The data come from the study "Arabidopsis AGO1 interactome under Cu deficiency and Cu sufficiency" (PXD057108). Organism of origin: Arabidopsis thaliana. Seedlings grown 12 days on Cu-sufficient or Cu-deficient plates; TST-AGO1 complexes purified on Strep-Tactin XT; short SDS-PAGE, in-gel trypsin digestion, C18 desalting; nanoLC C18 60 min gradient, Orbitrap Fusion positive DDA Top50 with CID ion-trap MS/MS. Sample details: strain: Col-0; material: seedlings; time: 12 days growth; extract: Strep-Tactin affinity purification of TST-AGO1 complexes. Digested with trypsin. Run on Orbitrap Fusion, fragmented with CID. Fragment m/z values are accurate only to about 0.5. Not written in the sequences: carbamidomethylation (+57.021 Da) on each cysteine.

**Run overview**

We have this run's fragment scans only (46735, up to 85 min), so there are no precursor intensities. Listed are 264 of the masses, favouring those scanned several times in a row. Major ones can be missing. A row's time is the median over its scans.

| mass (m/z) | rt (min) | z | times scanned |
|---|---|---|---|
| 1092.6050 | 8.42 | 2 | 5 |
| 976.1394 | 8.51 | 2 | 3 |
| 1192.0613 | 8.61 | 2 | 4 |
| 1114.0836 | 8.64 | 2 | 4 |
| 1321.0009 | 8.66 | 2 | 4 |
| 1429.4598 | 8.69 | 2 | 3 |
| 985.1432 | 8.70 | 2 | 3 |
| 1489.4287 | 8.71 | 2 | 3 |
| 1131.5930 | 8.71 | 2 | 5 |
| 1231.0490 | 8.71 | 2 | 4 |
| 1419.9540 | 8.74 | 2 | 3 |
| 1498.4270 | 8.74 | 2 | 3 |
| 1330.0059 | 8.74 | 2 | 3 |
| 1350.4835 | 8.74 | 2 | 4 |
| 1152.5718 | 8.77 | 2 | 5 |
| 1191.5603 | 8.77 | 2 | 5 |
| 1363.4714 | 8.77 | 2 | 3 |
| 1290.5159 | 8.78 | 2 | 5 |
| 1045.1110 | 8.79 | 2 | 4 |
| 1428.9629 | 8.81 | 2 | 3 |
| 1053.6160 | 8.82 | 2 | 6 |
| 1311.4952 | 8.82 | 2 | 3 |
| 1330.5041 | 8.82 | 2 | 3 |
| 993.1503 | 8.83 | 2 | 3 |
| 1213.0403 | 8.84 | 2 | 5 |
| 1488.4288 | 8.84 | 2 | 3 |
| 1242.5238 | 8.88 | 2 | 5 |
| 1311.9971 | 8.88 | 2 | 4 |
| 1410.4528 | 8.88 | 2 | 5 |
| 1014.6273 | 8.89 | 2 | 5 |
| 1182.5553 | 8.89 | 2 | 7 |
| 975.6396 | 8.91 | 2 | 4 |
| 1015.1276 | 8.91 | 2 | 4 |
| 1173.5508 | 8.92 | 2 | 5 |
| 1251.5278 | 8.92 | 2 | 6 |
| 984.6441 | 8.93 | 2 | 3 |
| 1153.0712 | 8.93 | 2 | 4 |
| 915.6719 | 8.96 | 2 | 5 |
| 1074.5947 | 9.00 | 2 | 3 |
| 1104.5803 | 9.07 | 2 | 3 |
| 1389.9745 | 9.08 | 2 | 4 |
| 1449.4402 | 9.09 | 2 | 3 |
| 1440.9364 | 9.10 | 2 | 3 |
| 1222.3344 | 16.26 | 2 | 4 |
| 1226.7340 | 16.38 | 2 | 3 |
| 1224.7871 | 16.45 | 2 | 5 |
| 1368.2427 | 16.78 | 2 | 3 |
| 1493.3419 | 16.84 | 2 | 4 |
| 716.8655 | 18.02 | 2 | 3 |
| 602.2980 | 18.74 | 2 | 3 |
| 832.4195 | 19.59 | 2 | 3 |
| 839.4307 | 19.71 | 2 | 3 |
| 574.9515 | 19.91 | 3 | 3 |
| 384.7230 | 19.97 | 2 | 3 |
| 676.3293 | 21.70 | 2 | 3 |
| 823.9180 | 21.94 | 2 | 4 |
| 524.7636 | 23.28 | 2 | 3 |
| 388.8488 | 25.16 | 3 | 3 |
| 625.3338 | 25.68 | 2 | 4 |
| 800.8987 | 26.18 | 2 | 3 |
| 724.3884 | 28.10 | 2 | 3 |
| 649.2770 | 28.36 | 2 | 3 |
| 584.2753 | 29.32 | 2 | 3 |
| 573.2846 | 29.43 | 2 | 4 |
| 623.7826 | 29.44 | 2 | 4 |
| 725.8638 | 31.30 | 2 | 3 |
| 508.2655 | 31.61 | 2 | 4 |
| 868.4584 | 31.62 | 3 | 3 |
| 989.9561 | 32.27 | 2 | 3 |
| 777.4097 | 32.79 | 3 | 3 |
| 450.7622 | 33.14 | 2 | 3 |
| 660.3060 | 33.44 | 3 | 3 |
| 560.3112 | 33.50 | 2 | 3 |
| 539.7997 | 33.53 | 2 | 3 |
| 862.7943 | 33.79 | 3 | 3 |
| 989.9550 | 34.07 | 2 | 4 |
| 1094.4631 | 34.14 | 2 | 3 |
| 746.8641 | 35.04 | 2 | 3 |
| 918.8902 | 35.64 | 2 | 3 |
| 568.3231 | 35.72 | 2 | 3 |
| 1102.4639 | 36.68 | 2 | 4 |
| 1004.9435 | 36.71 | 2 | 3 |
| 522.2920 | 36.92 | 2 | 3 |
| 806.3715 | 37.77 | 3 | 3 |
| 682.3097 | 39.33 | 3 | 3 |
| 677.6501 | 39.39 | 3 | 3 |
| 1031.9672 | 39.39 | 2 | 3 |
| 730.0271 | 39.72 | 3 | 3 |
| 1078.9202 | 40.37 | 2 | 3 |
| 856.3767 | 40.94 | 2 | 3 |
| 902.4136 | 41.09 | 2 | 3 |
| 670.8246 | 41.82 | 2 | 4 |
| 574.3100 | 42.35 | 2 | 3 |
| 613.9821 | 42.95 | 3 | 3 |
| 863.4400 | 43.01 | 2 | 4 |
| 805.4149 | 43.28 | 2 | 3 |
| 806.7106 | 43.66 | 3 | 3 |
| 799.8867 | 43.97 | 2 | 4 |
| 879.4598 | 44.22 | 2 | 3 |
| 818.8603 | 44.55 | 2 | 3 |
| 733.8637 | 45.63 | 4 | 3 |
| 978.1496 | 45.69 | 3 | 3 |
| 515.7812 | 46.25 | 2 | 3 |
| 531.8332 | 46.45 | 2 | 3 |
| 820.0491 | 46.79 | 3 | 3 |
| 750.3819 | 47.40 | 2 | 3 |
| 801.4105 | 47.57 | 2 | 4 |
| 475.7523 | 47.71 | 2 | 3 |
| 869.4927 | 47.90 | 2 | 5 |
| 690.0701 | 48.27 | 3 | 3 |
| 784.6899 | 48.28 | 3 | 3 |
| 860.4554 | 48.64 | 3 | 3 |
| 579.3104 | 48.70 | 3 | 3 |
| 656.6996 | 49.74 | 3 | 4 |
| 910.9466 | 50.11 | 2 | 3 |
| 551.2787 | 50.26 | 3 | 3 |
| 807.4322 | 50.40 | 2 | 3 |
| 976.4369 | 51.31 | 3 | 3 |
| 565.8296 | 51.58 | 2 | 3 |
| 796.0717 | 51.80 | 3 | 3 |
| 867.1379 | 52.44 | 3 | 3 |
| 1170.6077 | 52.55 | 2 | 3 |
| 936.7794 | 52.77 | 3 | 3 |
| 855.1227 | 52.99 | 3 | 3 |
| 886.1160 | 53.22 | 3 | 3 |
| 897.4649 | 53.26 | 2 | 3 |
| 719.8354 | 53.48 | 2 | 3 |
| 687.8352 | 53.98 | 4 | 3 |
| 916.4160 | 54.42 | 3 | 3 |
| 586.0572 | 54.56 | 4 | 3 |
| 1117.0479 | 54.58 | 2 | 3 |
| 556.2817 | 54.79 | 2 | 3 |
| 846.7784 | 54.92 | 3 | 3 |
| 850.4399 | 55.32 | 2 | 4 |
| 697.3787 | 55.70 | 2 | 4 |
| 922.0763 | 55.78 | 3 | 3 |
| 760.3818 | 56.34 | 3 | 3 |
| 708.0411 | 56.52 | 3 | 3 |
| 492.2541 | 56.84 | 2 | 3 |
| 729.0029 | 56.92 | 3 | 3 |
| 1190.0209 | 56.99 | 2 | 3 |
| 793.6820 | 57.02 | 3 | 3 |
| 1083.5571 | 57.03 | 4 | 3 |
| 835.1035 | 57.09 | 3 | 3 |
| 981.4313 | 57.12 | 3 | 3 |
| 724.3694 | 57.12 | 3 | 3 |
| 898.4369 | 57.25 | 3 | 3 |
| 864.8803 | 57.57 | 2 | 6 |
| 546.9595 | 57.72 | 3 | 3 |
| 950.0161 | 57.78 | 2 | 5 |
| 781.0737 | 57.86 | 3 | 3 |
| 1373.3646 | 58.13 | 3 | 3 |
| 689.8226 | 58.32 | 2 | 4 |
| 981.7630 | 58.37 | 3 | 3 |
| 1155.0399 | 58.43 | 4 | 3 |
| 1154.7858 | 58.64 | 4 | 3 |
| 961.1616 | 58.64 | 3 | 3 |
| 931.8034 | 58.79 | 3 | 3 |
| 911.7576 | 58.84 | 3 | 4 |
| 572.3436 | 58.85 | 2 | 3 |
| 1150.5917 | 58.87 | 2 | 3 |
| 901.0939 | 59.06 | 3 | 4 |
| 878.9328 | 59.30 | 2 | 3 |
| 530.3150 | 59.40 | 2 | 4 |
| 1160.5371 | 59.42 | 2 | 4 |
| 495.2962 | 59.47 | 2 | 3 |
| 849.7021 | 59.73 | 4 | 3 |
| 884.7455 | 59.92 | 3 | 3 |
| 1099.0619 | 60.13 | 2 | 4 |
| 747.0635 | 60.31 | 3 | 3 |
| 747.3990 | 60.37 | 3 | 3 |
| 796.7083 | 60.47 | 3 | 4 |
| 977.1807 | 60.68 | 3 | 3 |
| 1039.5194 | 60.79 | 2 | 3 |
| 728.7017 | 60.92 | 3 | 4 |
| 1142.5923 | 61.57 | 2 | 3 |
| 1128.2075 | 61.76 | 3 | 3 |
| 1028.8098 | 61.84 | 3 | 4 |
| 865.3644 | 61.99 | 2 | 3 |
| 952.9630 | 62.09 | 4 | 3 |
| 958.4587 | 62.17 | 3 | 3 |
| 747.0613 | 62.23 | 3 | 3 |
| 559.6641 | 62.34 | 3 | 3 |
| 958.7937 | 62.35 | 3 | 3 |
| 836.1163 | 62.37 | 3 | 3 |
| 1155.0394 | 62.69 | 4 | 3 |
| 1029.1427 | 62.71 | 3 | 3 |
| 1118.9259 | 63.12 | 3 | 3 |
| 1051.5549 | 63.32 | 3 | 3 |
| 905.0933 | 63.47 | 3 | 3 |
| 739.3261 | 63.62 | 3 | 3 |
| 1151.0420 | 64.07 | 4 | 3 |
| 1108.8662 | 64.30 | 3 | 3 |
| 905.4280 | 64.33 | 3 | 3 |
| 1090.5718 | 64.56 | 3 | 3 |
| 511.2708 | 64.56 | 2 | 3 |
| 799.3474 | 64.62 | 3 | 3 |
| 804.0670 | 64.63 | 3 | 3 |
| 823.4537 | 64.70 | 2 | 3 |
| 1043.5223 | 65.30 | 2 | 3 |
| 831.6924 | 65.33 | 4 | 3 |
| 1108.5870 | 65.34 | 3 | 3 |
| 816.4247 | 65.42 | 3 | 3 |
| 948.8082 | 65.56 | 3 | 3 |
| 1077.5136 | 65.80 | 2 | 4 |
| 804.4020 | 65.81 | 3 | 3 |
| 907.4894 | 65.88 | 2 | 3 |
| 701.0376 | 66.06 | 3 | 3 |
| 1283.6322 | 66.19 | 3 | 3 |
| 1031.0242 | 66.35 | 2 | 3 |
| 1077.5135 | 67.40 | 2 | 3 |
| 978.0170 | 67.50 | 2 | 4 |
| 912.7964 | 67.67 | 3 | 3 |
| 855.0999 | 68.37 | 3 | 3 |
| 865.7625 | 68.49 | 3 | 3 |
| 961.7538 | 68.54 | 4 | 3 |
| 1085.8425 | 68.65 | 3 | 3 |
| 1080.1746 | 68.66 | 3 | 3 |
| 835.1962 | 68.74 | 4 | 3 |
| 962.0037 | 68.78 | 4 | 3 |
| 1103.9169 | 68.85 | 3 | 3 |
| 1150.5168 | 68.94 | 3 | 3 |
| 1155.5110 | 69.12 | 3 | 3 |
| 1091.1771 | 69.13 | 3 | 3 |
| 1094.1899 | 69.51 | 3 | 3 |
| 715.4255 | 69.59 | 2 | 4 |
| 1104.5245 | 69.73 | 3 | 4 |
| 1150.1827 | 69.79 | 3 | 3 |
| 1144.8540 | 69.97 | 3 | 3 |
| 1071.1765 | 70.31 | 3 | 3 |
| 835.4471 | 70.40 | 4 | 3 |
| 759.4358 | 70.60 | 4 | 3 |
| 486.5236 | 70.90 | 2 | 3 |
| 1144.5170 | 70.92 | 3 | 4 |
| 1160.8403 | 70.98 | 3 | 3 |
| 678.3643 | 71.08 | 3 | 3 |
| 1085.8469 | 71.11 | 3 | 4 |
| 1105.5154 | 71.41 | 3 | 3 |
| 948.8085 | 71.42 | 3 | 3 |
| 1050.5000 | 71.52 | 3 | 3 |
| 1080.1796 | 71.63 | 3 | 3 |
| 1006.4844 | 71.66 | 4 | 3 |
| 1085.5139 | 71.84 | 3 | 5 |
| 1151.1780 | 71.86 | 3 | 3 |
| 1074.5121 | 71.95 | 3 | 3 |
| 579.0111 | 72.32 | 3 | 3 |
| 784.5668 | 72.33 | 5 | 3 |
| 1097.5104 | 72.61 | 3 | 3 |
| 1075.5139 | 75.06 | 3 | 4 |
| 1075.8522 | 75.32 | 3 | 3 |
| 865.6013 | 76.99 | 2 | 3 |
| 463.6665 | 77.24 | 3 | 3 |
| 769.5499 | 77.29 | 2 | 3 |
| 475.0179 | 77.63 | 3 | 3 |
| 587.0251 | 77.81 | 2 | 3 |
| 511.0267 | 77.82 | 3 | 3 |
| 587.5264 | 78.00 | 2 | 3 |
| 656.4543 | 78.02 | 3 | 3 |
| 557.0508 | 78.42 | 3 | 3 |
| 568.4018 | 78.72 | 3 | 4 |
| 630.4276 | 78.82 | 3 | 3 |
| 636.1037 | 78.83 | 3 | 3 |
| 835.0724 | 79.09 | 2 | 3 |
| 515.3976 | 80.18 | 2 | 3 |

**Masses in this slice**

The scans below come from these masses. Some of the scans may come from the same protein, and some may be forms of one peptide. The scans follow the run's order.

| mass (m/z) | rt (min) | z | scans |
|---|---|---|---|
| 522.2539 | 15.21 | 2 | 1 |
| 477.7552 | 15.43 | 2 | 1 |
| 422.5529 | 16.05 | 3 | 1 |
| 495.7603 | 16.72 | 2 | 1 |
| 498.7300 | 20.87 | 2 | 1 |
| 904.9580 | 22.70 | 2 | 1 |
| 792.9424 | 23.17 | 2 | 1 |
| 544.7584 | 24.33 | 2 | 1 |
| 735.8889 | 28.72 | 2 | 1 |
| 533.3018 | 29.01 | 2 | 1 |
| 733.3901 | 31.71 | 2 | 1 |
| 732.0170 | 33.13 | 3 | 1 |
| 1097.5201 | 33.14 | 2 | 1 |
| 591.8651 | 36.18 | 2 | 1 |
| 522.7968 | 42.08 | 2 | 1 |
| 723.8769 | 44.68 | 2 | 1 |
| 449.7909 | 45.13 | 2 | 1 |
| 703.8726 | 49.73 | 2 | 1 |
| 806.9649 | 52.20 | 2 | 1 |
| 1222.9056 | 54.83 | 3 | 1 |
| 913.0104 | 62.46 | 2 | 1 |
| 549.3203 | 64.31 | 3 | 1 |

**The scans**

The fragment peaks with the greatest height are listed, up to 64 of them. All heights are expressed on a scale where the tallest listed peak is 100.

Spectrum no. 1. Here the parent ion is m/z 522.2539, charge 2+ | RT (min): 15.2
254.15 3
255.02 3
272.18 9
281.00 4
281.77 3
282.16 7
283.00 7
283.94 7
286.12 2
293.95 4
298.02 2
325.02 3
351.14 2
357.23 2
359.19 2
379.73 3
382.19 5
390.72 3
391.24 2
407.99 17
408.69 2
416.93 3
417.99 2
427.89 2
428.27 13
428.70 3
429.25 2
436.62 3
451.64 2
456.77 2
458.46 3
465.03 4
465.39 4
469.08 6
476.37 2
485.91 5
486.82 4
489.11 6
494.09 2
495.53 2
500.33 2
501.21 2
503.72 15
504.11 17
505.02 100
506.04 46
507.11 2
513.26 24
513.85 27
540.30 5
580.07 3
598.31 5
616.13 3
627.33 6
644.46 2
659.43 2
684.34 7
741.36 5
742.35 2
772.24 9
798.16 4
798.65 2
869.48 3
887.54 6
Fragment matches: 513.26: parent-H2O++; 407.99: y8++; 428.27: y3+; 772.24: b10+; 272.18: y2+; 684.34: y6-NH3+; 627.33: y5-NH3+; 469.08: b8-H2O+; 540.30: y4-NH3+; 382.19: b7-H2O+; 741.36: y7-NH3+; 254.15: y2-H2O+; 869.48: b11+; 616.13: b9+; 325.02: b6-H2O+; 286.12: b5+; 742.35: y7-NH3+ iso1; 644.46: y5+
Best match: GGGGGGGSERPR
Probability: 99%

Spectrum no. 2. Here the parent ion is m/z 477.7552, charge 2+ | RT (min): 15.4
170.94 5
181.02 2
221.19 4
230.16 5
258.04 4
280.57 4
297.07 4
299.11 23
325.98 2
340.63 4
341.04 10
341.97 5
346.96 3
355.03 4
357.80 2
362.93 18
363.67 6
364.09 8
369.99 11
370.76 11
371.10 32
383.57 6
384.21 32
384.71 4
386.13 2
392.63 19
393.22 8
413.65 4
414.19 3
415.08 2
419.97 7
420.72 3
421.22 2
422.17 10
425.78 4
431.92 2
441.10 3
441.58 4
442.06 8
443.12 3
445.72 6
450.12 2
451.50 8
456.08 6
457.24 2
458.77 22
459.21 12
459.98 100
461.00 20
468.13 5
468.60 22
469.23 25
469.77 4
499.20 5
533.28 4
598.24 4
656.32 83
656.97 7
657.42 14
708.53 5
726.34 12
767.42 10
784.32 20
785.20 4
Fragment matches: 656.32: y6+; 299.11: b3+; 468.60: parent-H2O++; 784.32: y7+; 392.63: y7++; 422.17: y4+; 170.94: b2+; 230.16: y2-H2O+; 533.28: b5+; 785.20: y7+ iso1
Best match: AVQPHSSTK
Probability: 99%

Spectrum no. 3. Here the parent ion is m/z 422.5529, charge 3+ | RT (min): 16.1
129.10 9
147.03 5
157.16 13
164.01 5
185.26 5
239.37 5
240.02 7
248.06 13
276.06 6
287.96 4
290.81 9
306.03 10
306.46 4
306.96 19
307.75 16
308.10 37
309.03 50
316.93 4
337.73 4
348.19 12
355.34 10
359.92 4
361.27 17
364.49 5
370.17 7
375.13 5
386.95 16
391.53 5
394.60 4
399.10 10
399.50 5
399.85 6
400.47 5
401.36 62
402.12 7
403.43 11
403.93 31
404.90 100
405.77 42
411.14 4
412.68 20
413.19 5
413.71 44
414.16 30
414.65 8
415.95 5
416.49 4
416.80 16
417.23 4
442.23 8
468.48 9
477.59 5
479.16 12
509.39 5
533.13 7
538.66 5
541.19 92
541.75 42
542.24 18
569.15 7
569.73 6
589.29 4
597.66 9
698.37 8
Fragment matches: 541.19: y9++; 413.71: b8-H2O++; 412.68: y7++; 361.27: y9+++; 416.80: parent-H2O+++; 157.16: a2+ or b3++; 479.16: y4+; 348.19: y6++; 399.10: y10+++; 597.66: y10++; 129.10: y1-H2O+; 442.23: b4+; 185.26: b2+; 147.03: y1+
Best match: AIKEESEGKM[Oxidation]K
Probability: 99%

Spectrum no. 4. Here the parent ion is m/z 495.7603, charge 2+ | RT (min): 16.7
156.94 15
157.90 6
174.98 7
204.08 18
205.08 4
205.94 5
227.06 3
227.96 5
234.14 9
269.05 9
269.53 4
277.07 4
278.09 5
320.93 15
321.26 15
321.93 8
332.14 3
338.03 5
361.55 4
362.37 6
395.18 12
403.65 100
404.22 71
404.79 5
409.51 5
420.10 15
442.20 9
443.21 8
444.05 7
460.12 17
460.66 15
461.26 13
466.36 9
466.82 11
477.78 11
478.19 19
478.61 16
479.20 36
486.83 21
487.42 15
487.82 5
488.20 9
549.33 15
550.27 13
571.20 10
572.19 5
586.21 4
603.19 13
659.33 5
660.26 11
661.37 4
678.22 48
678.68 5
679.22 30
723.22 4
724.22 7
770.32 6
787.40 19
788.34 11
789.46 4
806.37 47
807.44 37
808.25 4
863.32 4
Compared with scan 3, the neutral mass is about 275.13 Da lighter. Recurring here: scan 3's b4+. Moved by the same mass, divided by the ion's charge: that scan's y4+ to 204.08 (y2+ here), y9++ to 403.65 (y7++ here), y10++ to 460.12 (y8++ here).
Fragment matches: 403.65: y7++; 678.22: y6+; 806.37: y7+; 486.83: parent-H2O++; 787.40: b7+; 204.08: y2+; 460.12: y8++; 420.10: y4+; 549.33: y5+; 660.26: y6-H2O+; 571.20: b5+; 442.20: b4+; 770.32: b7-NH3+; 572.19: b5+ iso1; 661.37: y6-H2O+ iso1
Best match: AIKEESEGK
Probability: 99%

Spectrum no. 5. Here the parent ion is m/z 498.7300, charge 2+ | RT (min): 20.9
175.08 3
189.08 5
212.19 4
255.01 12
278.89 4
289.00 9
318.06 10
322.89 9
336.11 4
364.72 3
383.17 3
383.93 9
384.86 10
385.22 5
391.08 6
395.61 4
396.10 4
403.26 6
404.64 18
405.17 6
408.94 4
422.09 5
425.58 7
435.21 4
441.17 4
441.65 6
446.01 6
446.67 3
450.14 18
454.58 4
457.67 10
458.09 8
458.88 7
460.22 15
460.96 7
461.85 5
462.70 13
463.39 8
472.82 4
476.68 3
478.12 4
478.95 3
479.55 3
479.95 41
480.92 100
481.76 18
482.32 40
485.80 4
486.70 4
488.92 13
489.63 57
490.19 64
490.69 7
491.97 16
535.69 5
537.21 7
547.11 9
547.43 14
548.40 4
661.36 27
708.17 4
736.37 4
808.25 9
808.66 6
Fragment matches: 489.63: parent-H2O++; 661.36: y8+; 404.64: y9++; 450.14: b4+; 460.22: y6+; 547.43: y7+; 318.06: b3-H2O+; 289.00: y3+; 808.25: y9+; 537.21: b5+; 403.26: y5+; 422.09: a4+; 189.08: b2+; 548.40: y7+ iso1; 336.11: b3+; 708.17: b8+; 175.08: y1+
Best match: STFNSGGGGGR
Probability: 99%

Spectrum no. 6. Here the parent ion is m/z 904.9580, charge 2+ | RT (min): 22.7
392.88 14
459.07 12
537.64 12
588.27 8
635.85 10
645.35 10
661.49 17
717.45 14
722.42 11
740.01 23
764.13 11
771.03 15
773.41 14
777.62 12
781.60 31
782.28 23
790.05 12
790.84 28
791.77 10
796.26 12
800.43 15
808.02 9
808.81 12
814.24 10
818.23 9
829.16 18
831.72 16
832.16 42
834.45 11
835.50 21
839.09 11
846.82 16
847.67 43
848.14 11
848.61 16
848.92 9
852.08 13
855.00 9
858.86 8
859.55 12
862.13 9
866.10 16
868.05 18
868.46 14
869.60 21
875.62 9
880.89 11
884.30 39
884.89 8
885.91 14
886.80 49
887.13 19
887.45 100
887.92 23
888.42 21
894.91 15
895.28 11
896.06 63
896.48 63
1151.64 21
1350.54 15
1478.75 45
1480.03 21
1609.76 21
Fragment matches: 896.06: parent-H2O++; 1478.75: b13+; 832.16: b15++; 835.50: b8+; 1609.76: y14+; 869.60: y15++; 1350.54: b12+; 717.45: y6+; 459.07: y4+; 588.27: y5+
Best match: AQGYLSSKKEEEKPSQ
Probability: 99%

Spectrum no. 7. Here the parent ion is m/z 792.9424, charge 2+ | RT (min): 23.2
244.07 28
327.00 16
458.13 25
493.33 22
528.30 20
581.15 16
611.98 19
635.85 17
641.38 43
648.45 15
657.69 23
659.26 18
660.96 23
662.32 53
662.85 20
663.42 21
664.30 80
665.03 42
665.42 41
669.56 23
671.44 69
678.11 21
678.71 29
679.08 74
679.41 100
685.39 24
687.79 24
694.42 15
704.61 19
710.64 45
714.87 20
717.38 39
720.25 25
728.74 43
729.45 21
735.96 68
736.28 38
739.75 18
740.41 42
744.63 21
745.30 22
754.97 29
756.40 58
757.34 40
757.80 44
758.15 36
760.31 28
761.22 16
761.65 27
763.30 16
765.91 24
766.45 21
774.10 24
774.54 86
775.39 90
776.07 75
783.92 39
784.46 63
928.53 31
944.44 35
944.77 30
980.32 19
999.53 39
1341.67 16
Fragment matches: 671.44: b11++; 756.40: y6+; 641.38: y5+; 999.53: y8+; 783.92: parent-H2O++; 944.44: b8+; 244.07: y2+; 685.39: y11++; 528.30: y4+; 611.98: y10-H2O++; 327.00: b3-H2O+; 1341.67: b11+
Best match: SKEQINEDIKRPK
Probability: 99%

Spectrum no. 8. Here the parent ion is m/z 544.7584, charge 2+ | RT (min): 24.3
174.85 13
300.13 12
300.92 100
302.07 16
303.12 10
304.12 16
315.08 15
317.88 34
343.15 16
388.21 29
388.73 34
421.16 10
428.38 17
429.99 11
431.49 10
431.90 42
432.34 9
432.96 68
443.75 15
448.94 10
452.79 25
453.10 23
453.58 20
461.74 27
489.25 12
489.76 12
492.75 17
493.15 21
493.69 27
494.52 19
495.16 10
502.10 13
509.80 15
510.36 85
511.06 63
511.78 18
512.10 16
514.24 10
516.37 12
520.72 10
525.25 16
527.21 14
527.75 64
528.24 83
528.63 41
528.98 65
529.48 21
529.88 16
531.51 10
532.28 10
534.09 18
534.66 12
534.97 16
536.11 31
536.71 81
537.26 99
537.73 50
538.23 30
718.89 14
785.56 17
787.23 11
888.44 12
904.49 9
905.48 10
Fragment matches: -
Best match: no confident match

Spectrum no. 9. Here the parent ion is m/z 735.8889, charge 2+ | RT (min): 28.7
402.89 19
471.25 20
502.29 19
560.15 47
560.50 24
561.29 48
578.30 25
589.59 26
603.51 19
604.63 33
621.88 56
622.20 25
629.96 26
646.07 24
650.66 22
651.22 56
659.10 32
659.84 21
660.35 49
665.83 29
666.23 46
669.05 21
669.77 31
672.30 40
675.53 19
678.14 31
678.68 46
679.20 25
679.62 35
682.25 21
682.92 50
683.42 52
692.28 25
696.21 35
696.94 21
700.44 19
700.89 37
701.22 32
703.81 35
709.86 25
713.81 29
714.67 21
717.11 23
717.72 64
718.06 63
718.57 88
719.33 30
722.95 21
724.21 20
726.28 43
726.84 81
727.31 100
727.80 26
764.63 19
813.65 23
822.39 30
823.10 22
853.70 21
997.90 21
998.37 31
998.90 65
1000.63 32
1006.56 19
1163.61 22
Fragment matches: 727.31: parent-H2O++; 1000.63: y10+; 682.25: b8-NH3+; 471.25: b5+; 502.29: y4+
Best match: KLGGDGGNNGVVVER
Probability: 90%

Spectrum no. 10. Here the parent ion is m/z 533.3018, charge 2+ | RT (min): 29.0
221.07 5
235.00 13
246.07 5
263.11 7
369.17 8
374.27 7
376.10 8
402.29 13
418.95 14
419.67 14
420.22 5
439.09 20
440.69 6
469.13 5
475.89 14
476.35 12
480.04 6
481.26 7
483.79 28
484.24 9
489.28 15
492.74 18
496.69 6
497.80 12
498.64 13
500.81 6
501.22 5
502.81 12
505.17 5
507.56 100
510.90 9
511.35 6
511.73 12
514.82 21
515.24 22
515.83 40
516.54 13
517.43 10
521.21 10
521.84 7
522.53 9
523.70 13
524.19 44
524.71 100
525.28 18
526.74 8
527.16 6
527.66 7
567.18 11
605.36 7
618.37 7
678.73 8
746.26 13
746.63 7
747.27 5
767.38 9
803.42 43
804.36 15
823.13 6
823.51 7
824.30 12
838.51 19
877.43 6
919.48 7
Fragment matches: 524.19: parent-H2O++; 803.42: y8+; 483.79: y9++; 489.28: y4+; 804.36: y8+ iso1; 235.00: a2+; 746.26: y7+; 919.48: b9+; 263.11: b2+; 374.27: y3+; 246.07: y2+
Best match: VYGGSLDKVK
Probability: 99%

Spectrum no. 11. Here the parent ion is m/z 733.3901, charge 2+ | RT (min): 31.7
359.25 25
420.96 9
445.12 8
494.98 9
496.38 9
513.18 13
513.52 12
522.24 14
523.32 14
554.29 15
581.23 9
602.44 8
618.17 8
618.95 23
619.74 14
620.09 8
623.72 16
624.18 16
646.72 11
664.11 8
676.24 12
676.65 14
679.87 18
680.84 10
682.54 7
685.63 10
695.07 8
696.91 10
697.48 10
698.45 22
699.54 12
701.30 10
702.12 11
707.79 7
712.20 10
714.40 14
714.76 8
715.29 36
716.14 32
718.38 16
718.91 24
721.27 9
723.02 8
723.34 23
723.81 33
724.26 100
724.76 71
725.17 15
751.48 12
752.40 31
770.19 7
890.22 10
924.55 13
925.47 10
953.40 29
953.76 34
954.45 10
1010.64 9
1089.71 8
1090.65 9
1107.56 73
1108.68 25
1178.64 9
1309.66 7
Fragment matches: 724.26: parent-H2O++; 1107.56: y13+; 953.76: y11+; 752.40: y8+; 1108.68: y13+ iso1; 359.25: b3+; 554.29: y13++; 714.40: b8+; 513.18: b5+ or y5+; 1090.65: y13-NH3+; 496.38: b5-NH3+ or y5-NH3+; 1178.64: b14+; 1010.64: y12+
Best match: AMRPGGGSPAAPAGLR
Probability: 99%

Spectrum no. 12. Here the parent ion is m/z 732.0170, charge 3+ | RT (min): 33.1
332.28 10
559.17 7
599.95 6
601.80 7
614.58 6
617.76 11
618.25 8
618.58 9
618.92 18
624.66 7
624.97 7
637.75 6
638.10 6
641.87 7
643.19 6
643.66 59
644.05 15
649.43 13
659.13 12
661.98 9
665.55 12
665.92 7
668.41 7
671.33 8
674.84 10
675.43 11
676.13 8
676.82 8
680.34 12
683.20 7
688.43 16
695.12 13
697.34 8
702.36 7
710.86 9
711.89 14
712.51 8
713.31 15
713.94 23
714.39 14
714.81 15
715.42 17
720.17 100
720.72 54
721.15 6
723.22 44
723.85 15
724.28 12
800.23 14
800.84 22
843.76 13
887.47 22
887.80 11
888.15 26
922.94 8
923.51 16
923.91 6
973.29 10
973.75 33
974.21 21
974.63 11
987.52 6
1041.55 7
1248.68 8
Fragment matches: 973.75: y19++; 800.84: y15++; 887.47: y17++; 713.31: y13++; 649.43: y19+++; 843.76: y16++; 922.94: y18++; 683.20: y20+++
Best match: FTTASSSSPASPSYYNKPSSK
Probability: 90%

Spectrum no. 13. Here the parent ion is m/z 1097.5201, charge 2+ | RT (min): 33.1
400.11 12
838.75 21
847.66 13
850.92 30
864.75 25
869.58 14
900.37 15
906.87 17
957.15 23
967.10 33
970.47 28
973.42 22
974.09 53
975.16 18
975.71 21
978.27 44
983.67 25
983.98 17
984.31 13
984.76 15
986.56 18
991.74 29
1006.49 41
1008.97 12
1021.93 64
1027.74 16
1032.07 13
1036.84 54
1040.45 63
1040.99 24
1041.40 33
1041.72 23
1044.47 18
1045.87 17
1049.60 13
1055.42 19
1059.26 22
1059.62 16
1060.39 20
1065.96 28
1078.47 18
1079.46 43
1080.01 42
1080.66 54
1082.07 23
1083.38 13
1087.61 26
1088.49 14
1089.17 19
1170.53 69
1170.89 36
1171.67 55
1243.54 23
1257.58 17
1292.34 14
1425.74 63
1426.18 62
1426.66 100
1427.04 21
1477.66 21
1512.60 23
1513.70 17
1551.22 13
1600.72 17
Fragment matches: 1170.53: y10+; 1425.74: y13+; 1006.49: b11-H2O+; 986.56: y8+; 1257.58: y11+
Best match: FTTASSSSPASPSYYNKPSSK
Probability: 90%

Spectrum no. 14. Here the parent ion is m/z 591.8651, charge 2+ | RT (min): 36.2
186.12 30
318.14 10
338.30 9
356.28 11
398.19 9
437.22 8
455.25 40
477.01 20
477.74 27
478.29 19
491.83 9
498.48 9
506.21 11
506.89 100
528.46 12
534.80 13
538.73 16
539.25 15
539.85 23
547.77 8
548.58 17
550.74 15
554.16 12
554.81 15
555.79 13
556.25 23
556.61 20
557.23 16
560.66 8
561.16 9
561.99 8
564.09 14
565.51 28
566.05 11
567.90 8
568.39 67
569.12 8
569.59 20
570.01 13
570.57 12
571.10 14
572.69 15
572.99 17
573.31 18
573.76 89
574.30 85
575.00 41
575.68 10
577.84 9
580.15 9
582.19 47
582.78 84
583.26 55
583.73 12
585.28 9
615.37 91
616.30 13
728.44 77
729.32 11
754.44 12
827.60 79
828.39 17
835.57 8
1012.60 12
Fragment matches: 506.89: y10++; 615.37: y6+; 582.78: parent-H2O++; 827.60: y8+; 728.44: y7+; 568.39: b6+; 455.25: b5+; 186.12: y2-H2O+; 478.29: y9++; 616.30: y6+ iso1; 1012.60: y10+; 356.28: b4+; 729.32: y7+ iso1; 318.14: y3+; 338.30: b4-H2O+; 437.22: b5-H2O+
Best match: AVGKVLPSLNGK
Probability: 99%

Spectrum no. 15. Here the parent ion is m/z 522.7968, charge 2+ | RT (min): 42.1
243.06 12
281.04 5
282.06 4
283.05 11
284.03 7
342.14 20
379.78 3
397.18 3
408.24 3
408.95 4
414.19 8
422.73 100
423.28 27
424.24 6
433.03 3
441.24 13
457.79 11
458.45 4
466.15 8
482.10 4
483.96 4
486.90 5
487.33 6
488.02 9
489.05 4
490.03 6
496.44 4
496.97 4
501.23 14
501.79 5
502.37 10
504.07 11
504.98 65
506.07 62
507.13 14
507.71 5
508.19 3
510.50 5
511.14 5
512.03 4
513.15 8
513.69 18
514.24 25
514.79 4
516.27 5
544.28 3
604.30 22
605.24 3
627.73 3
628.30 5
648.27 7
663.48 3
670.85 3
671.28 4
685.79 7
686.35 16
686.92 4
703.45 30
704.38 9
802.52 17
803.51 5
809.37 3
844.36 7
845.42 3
Fragment matches: 703.45: y6+; 423.28: b5-H2O+; 604.30: y5+; 342.14: b4+; 513.69: parent-H2O++; 802.52: y7+; 686.35: y6-NH3+; 441.24: b5+; 243.06: b3+; 704.38: y6+ iso1; 803.51: y7+ iso1; 605.24: y5+ iso1; 408.24: y3+
Best match: NGAVVPVNKF
Probability: 99%

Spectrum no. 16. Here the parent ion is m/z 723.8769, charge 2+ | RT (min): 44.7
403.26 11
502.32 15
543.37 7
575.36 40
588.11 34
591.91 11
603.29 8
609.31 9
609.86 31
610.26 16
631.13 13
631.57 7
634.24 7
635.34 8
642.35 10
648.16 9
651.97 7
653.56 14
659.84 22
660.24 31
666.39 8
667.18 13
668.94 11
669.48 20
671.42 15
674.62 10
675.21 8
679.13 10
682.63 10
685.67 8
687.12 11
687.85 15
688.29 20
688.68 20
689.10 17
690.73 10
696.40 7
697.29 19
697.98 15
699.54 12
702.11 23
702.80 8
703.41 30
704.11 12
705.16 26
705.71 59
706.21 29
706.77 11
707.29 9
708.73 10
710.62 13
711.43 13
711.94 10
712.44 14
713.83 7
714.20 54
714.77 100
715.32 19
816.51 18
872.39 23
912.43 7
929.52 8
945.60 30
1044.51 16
Fragment matches: 714.77: parent-H2O++; 575.36: y5+; 945.60: y8+; 703.41: y6+; 872.39: b8+; 816.51: y7+; 1044.51: y9+; 502.32: b5+; 403.26: b4+; 929.52: b9+; 603.29: a6+; 912.43: b9-NH3+
Best match: SSEVVEIQGETLR
Probability: 99%

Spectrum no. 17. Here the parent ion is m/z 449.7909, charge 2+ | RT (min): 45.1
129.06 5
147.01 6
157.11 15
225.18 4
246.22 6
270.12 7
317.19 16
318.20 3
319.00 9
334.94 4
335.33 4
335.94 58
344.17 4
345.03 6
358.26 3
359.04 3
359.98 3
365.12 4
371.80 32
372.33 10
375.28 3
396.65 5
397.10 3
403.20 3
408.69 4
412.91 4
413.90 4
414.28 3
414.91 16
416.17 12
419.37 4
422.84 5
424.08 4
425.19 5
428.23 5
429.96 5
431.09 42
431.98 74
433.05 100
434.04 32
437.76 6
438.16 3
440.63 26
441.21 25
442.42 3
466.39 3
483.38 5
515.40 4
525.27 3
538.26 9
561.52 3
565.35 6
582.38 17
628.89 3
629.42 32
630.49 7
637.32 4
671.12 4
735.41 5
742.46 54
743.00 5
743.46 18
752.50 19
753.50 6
Fragment matches: 742.46: y7+; 371.80: y7++; 629.42: y6+; 440.63: parent-H2O++; 752.50: b8+; 582.38: b6+; 317.19: y3+; 157.11: b2+; 416.17: y4+; 630.49: y6+ iso1; 270.12: b3+; 565.35: b6-NH3+; 246.22: y2+; 753.50: b8+ iso1; 483.38: b5+; 735.41: b8-NH3+; 515.40: y5+
Best match: GVLNVVAVK
Probability: 99%

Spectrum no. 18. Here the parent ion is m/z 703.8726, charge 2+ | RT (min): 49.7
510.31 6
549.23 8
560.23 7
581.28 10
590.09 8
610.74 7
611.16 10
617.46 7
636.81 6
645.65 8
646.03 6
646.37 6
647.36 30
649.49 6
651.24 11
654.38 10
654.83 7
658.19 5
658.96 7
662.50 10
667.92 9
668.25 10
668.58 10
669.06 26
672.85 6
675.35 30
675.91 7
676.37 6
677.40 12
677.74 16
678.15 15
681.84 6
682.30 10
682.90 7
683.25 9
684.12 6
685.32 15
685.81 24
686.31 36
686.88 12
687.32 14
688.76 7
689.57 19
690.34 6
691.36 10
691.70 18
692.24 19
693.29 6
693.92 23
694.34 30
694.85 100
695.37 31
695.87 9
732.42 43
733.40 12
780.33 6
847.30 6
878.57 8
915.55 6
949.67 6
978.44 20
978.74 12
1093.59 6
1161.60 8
Fragment matches: 694.85: parent-H2O++; 732.42: y6+; 675.35: b6+; 978.44: y8+; 733.40: y6+ iso1; 654.38: y11++; 1161.60: b10+; 617.46: y5-H2O+; 560.23: b5+; 658.19: b6-NH3+
Best match: VSNKMDPFELVK
Probability: 99%

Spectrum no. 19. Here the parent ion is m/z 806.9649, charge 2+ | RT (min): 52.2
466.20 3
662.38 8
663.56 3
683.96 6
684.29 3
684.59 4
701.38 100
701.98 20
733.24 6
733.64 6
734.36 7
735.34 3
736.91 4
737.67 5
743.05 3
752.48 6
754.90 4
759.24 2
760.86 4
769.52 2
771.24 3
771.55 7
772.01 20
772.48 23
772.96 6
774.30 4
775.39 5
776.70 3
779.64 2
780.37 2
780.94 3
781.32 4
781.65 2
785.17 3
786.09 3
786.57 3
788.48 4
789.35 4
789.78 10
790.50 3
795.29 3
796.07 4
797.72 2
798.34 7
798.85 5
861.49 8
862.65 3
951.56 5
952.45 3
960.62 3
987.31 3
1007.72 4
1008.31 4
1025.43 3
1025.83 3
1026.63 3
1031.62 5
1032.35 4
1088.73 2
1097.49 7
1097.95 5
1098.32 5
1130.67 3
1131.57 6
Against scan 17, the neutral mass is about 714.35 Da heavier. Recurring here: that scan's b8+. Shifted by that mass: scan 17's y2+ to 960.62 (y9+ here), y4+ to 1130.67 (y11+ here).
Fragment matches: 662.38: y6+; 861.49: y8+; 752.48: b8+; 951.56: b10+; 663.56: y6+ iso1; 1130.67: y11+; 960.62: y9+; 952.45: b10+ iso1; 1088.73: b12-NH3+
Best match: GVLNVVAVKAPGFGER
Probability: 90%

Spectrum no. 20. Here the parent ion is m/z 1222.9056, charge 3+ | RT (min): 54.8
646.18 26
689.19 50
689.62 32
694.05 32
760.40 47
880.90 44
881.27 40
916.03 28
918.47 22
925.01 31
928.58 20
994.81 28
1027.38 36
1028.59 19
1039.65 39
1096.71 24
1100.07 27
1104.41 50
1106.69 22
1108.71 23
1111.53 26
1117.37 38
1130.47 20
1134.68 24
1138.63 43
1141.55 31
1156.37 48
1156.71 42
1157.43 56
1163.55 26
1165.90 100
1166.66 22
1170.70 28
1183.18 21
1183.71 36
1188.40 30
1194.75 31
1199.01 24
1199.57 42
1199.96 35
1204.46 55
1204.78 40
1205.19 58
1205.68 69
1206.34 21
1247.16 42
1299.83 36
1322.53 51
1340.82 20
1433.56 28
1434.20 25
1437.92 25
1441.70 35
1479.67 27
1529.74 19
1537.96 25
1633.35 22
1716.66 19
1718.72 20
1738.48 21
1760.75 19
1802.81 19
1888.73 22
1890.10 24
Fragment matches: -
Best match: no confident match

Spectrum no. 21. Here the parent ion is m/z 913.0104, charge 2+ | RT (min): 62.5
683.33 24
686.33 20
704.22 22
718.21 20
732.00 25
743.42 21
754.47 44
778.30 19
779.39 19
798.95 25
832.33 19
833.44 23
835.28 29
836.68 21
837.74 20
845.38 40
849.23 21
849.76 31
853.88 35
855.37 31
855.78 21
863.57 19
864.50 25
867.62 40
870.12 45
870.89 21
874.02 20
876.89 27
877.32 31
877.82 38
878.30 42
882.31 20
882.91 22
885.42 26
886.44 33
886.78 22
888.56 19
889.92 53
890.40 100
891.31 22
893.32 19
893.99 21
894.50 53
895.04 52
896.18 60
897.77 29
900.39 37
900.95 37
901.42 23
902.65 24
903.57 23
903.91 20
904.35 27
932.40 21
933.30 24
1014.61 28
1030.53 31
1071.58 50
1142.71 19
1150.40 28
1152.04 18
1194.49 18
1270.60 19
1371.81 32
Fragment matches: 1071.58: y10+; 754.47: y7+ or b8+; 867.62: y8+; 1371.81: y14+; 1014.61: y9+; 683.33: y6+ or b7+; 903.91: parent-H2O++; 1270.60: y13+; 1142.71: b12+ or y11+
Best match: NILITGAAGFIASHVANR
Probability: 99%

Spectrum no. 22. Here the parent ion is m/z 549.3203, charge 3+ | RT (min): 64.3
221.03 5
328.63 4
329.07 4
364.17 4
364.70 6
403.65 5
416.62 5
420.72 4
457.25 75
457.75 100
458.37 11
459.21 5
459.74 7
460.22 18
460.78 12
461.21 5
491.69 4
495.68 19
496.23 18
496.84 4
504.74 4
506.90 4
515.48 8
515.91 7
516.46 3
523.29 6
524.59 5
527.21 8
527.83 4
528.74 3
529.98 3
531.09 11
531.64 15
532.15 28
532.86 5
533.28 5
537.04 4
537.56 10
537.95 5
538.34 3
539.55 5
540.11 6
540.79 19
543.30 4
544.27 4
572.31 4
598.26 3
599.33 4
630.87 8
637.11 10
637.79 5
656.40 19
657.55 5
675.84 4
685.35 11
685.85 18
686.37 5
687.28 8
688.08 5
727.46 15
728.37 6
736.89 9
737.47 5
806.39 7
Fragment matches: 457.75: y12+++; 460.22: y4+; 637.11: y11++
Best match: EFPELLSIKESLIK
Probability: 75%

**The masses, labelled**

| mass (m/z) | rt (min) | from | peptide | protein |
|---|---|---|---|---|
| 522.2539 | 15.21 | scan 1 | GGGGGGGSERPR | CLPR1 |
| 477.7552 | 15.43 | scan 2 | AVQPHSSTK | CLPR1 |
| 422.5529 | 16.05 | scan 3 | AIKEESEGKM[Oxidation]K | GAPC2 |
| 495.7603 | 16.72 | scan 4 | AIKEESEGK | GAPC2 (or a close relative) |
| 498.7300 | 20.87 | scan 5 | STFNSGGGGGR | UXS1 |
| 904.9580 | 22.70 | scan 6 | AQGYLSSKKEEEKPSQ | MPC1 |
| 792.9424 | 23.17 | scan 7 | SKEQINEDIKRPK | CLPR1 |
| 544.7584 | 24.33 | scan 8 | unassigned | - |
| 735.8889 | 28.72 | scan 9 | KLGGDGGNNGVVVER | B3GALT12 |
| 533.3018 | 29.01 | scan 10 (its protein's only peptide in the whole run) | VYGGSLDKVK | GLX2-2 (rests on one peptide) |
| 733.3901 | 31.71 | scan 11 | AMRPGGGSPAAPAGLR | CLPR1 |
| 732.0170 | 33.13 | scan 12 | FTTASSSSPASPSYYNKPSSK | B3GALT12 |
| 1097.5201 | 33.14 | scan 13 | FTTASSSSPASPSYYNKPSSK | B3GALT12 |
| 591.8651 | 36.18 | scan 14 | AVGKVLPSLNGK | GAPC2 |
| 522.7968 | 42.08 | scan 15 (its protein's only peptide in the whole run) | NGAVVPVNKF | NAD(P)-binding Rossmann-fold superfamily protein (A0A384L043) (rests on one peptide) |
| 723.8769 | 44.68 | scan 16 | SSEVVEIQGETLR | LARP1B |
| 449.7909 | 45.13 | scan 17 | GVLNVVAVK | CPN60A1 |
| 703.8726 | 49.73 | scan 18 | VSNKMDPFELVK | DHS1 |
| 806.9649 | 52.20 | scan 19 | GVLNVVAVKAPGFGER | CPN60A1 |
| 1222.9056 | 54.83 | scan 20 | unassigned | - |
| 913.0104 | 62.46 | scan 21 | NILITGAAGFIASHVANR | RHM1 (or a close relative) |
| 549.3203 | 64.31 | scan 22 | EFPELLSIKESLIK (uncertain) | RHM1, if the peptide is right |

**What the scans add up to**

- Scans 1, 2, 7 and 11: 4 peptides of ATP-dependent Clp protease proteolytic subunit-related protein 1, chloroplastic (CLPR1, Q9XJ35). These scans cover residues 155-166, 274-282, 323-335 and 372-387 of its 387 residues.
- Scans 3, 4 and 14: 3 peptides of Glyceraldehyde-3-phosphate dehydrogenase GAPC2, cytosolic (GAPC2, Q9FX54). These scans cover residues 220-231 and 265-275 of its 338 residues. 1 of the peptides could also come from a close relative.
- Scans 9, 12 and 13: 2 peptides of Probable beta-1,3-galactosyltransferase 12 (B3GALT12, Q66GS2). These scans cover residues 8-28 and 93-107 of its 371 residues.
- Scans 17 and 19: 2 peptides of Chaperonin 60 subunit alpha 1, chloroplastic (CPN60A1, P21238). These scans cover residues 313-328 of its 586 residues.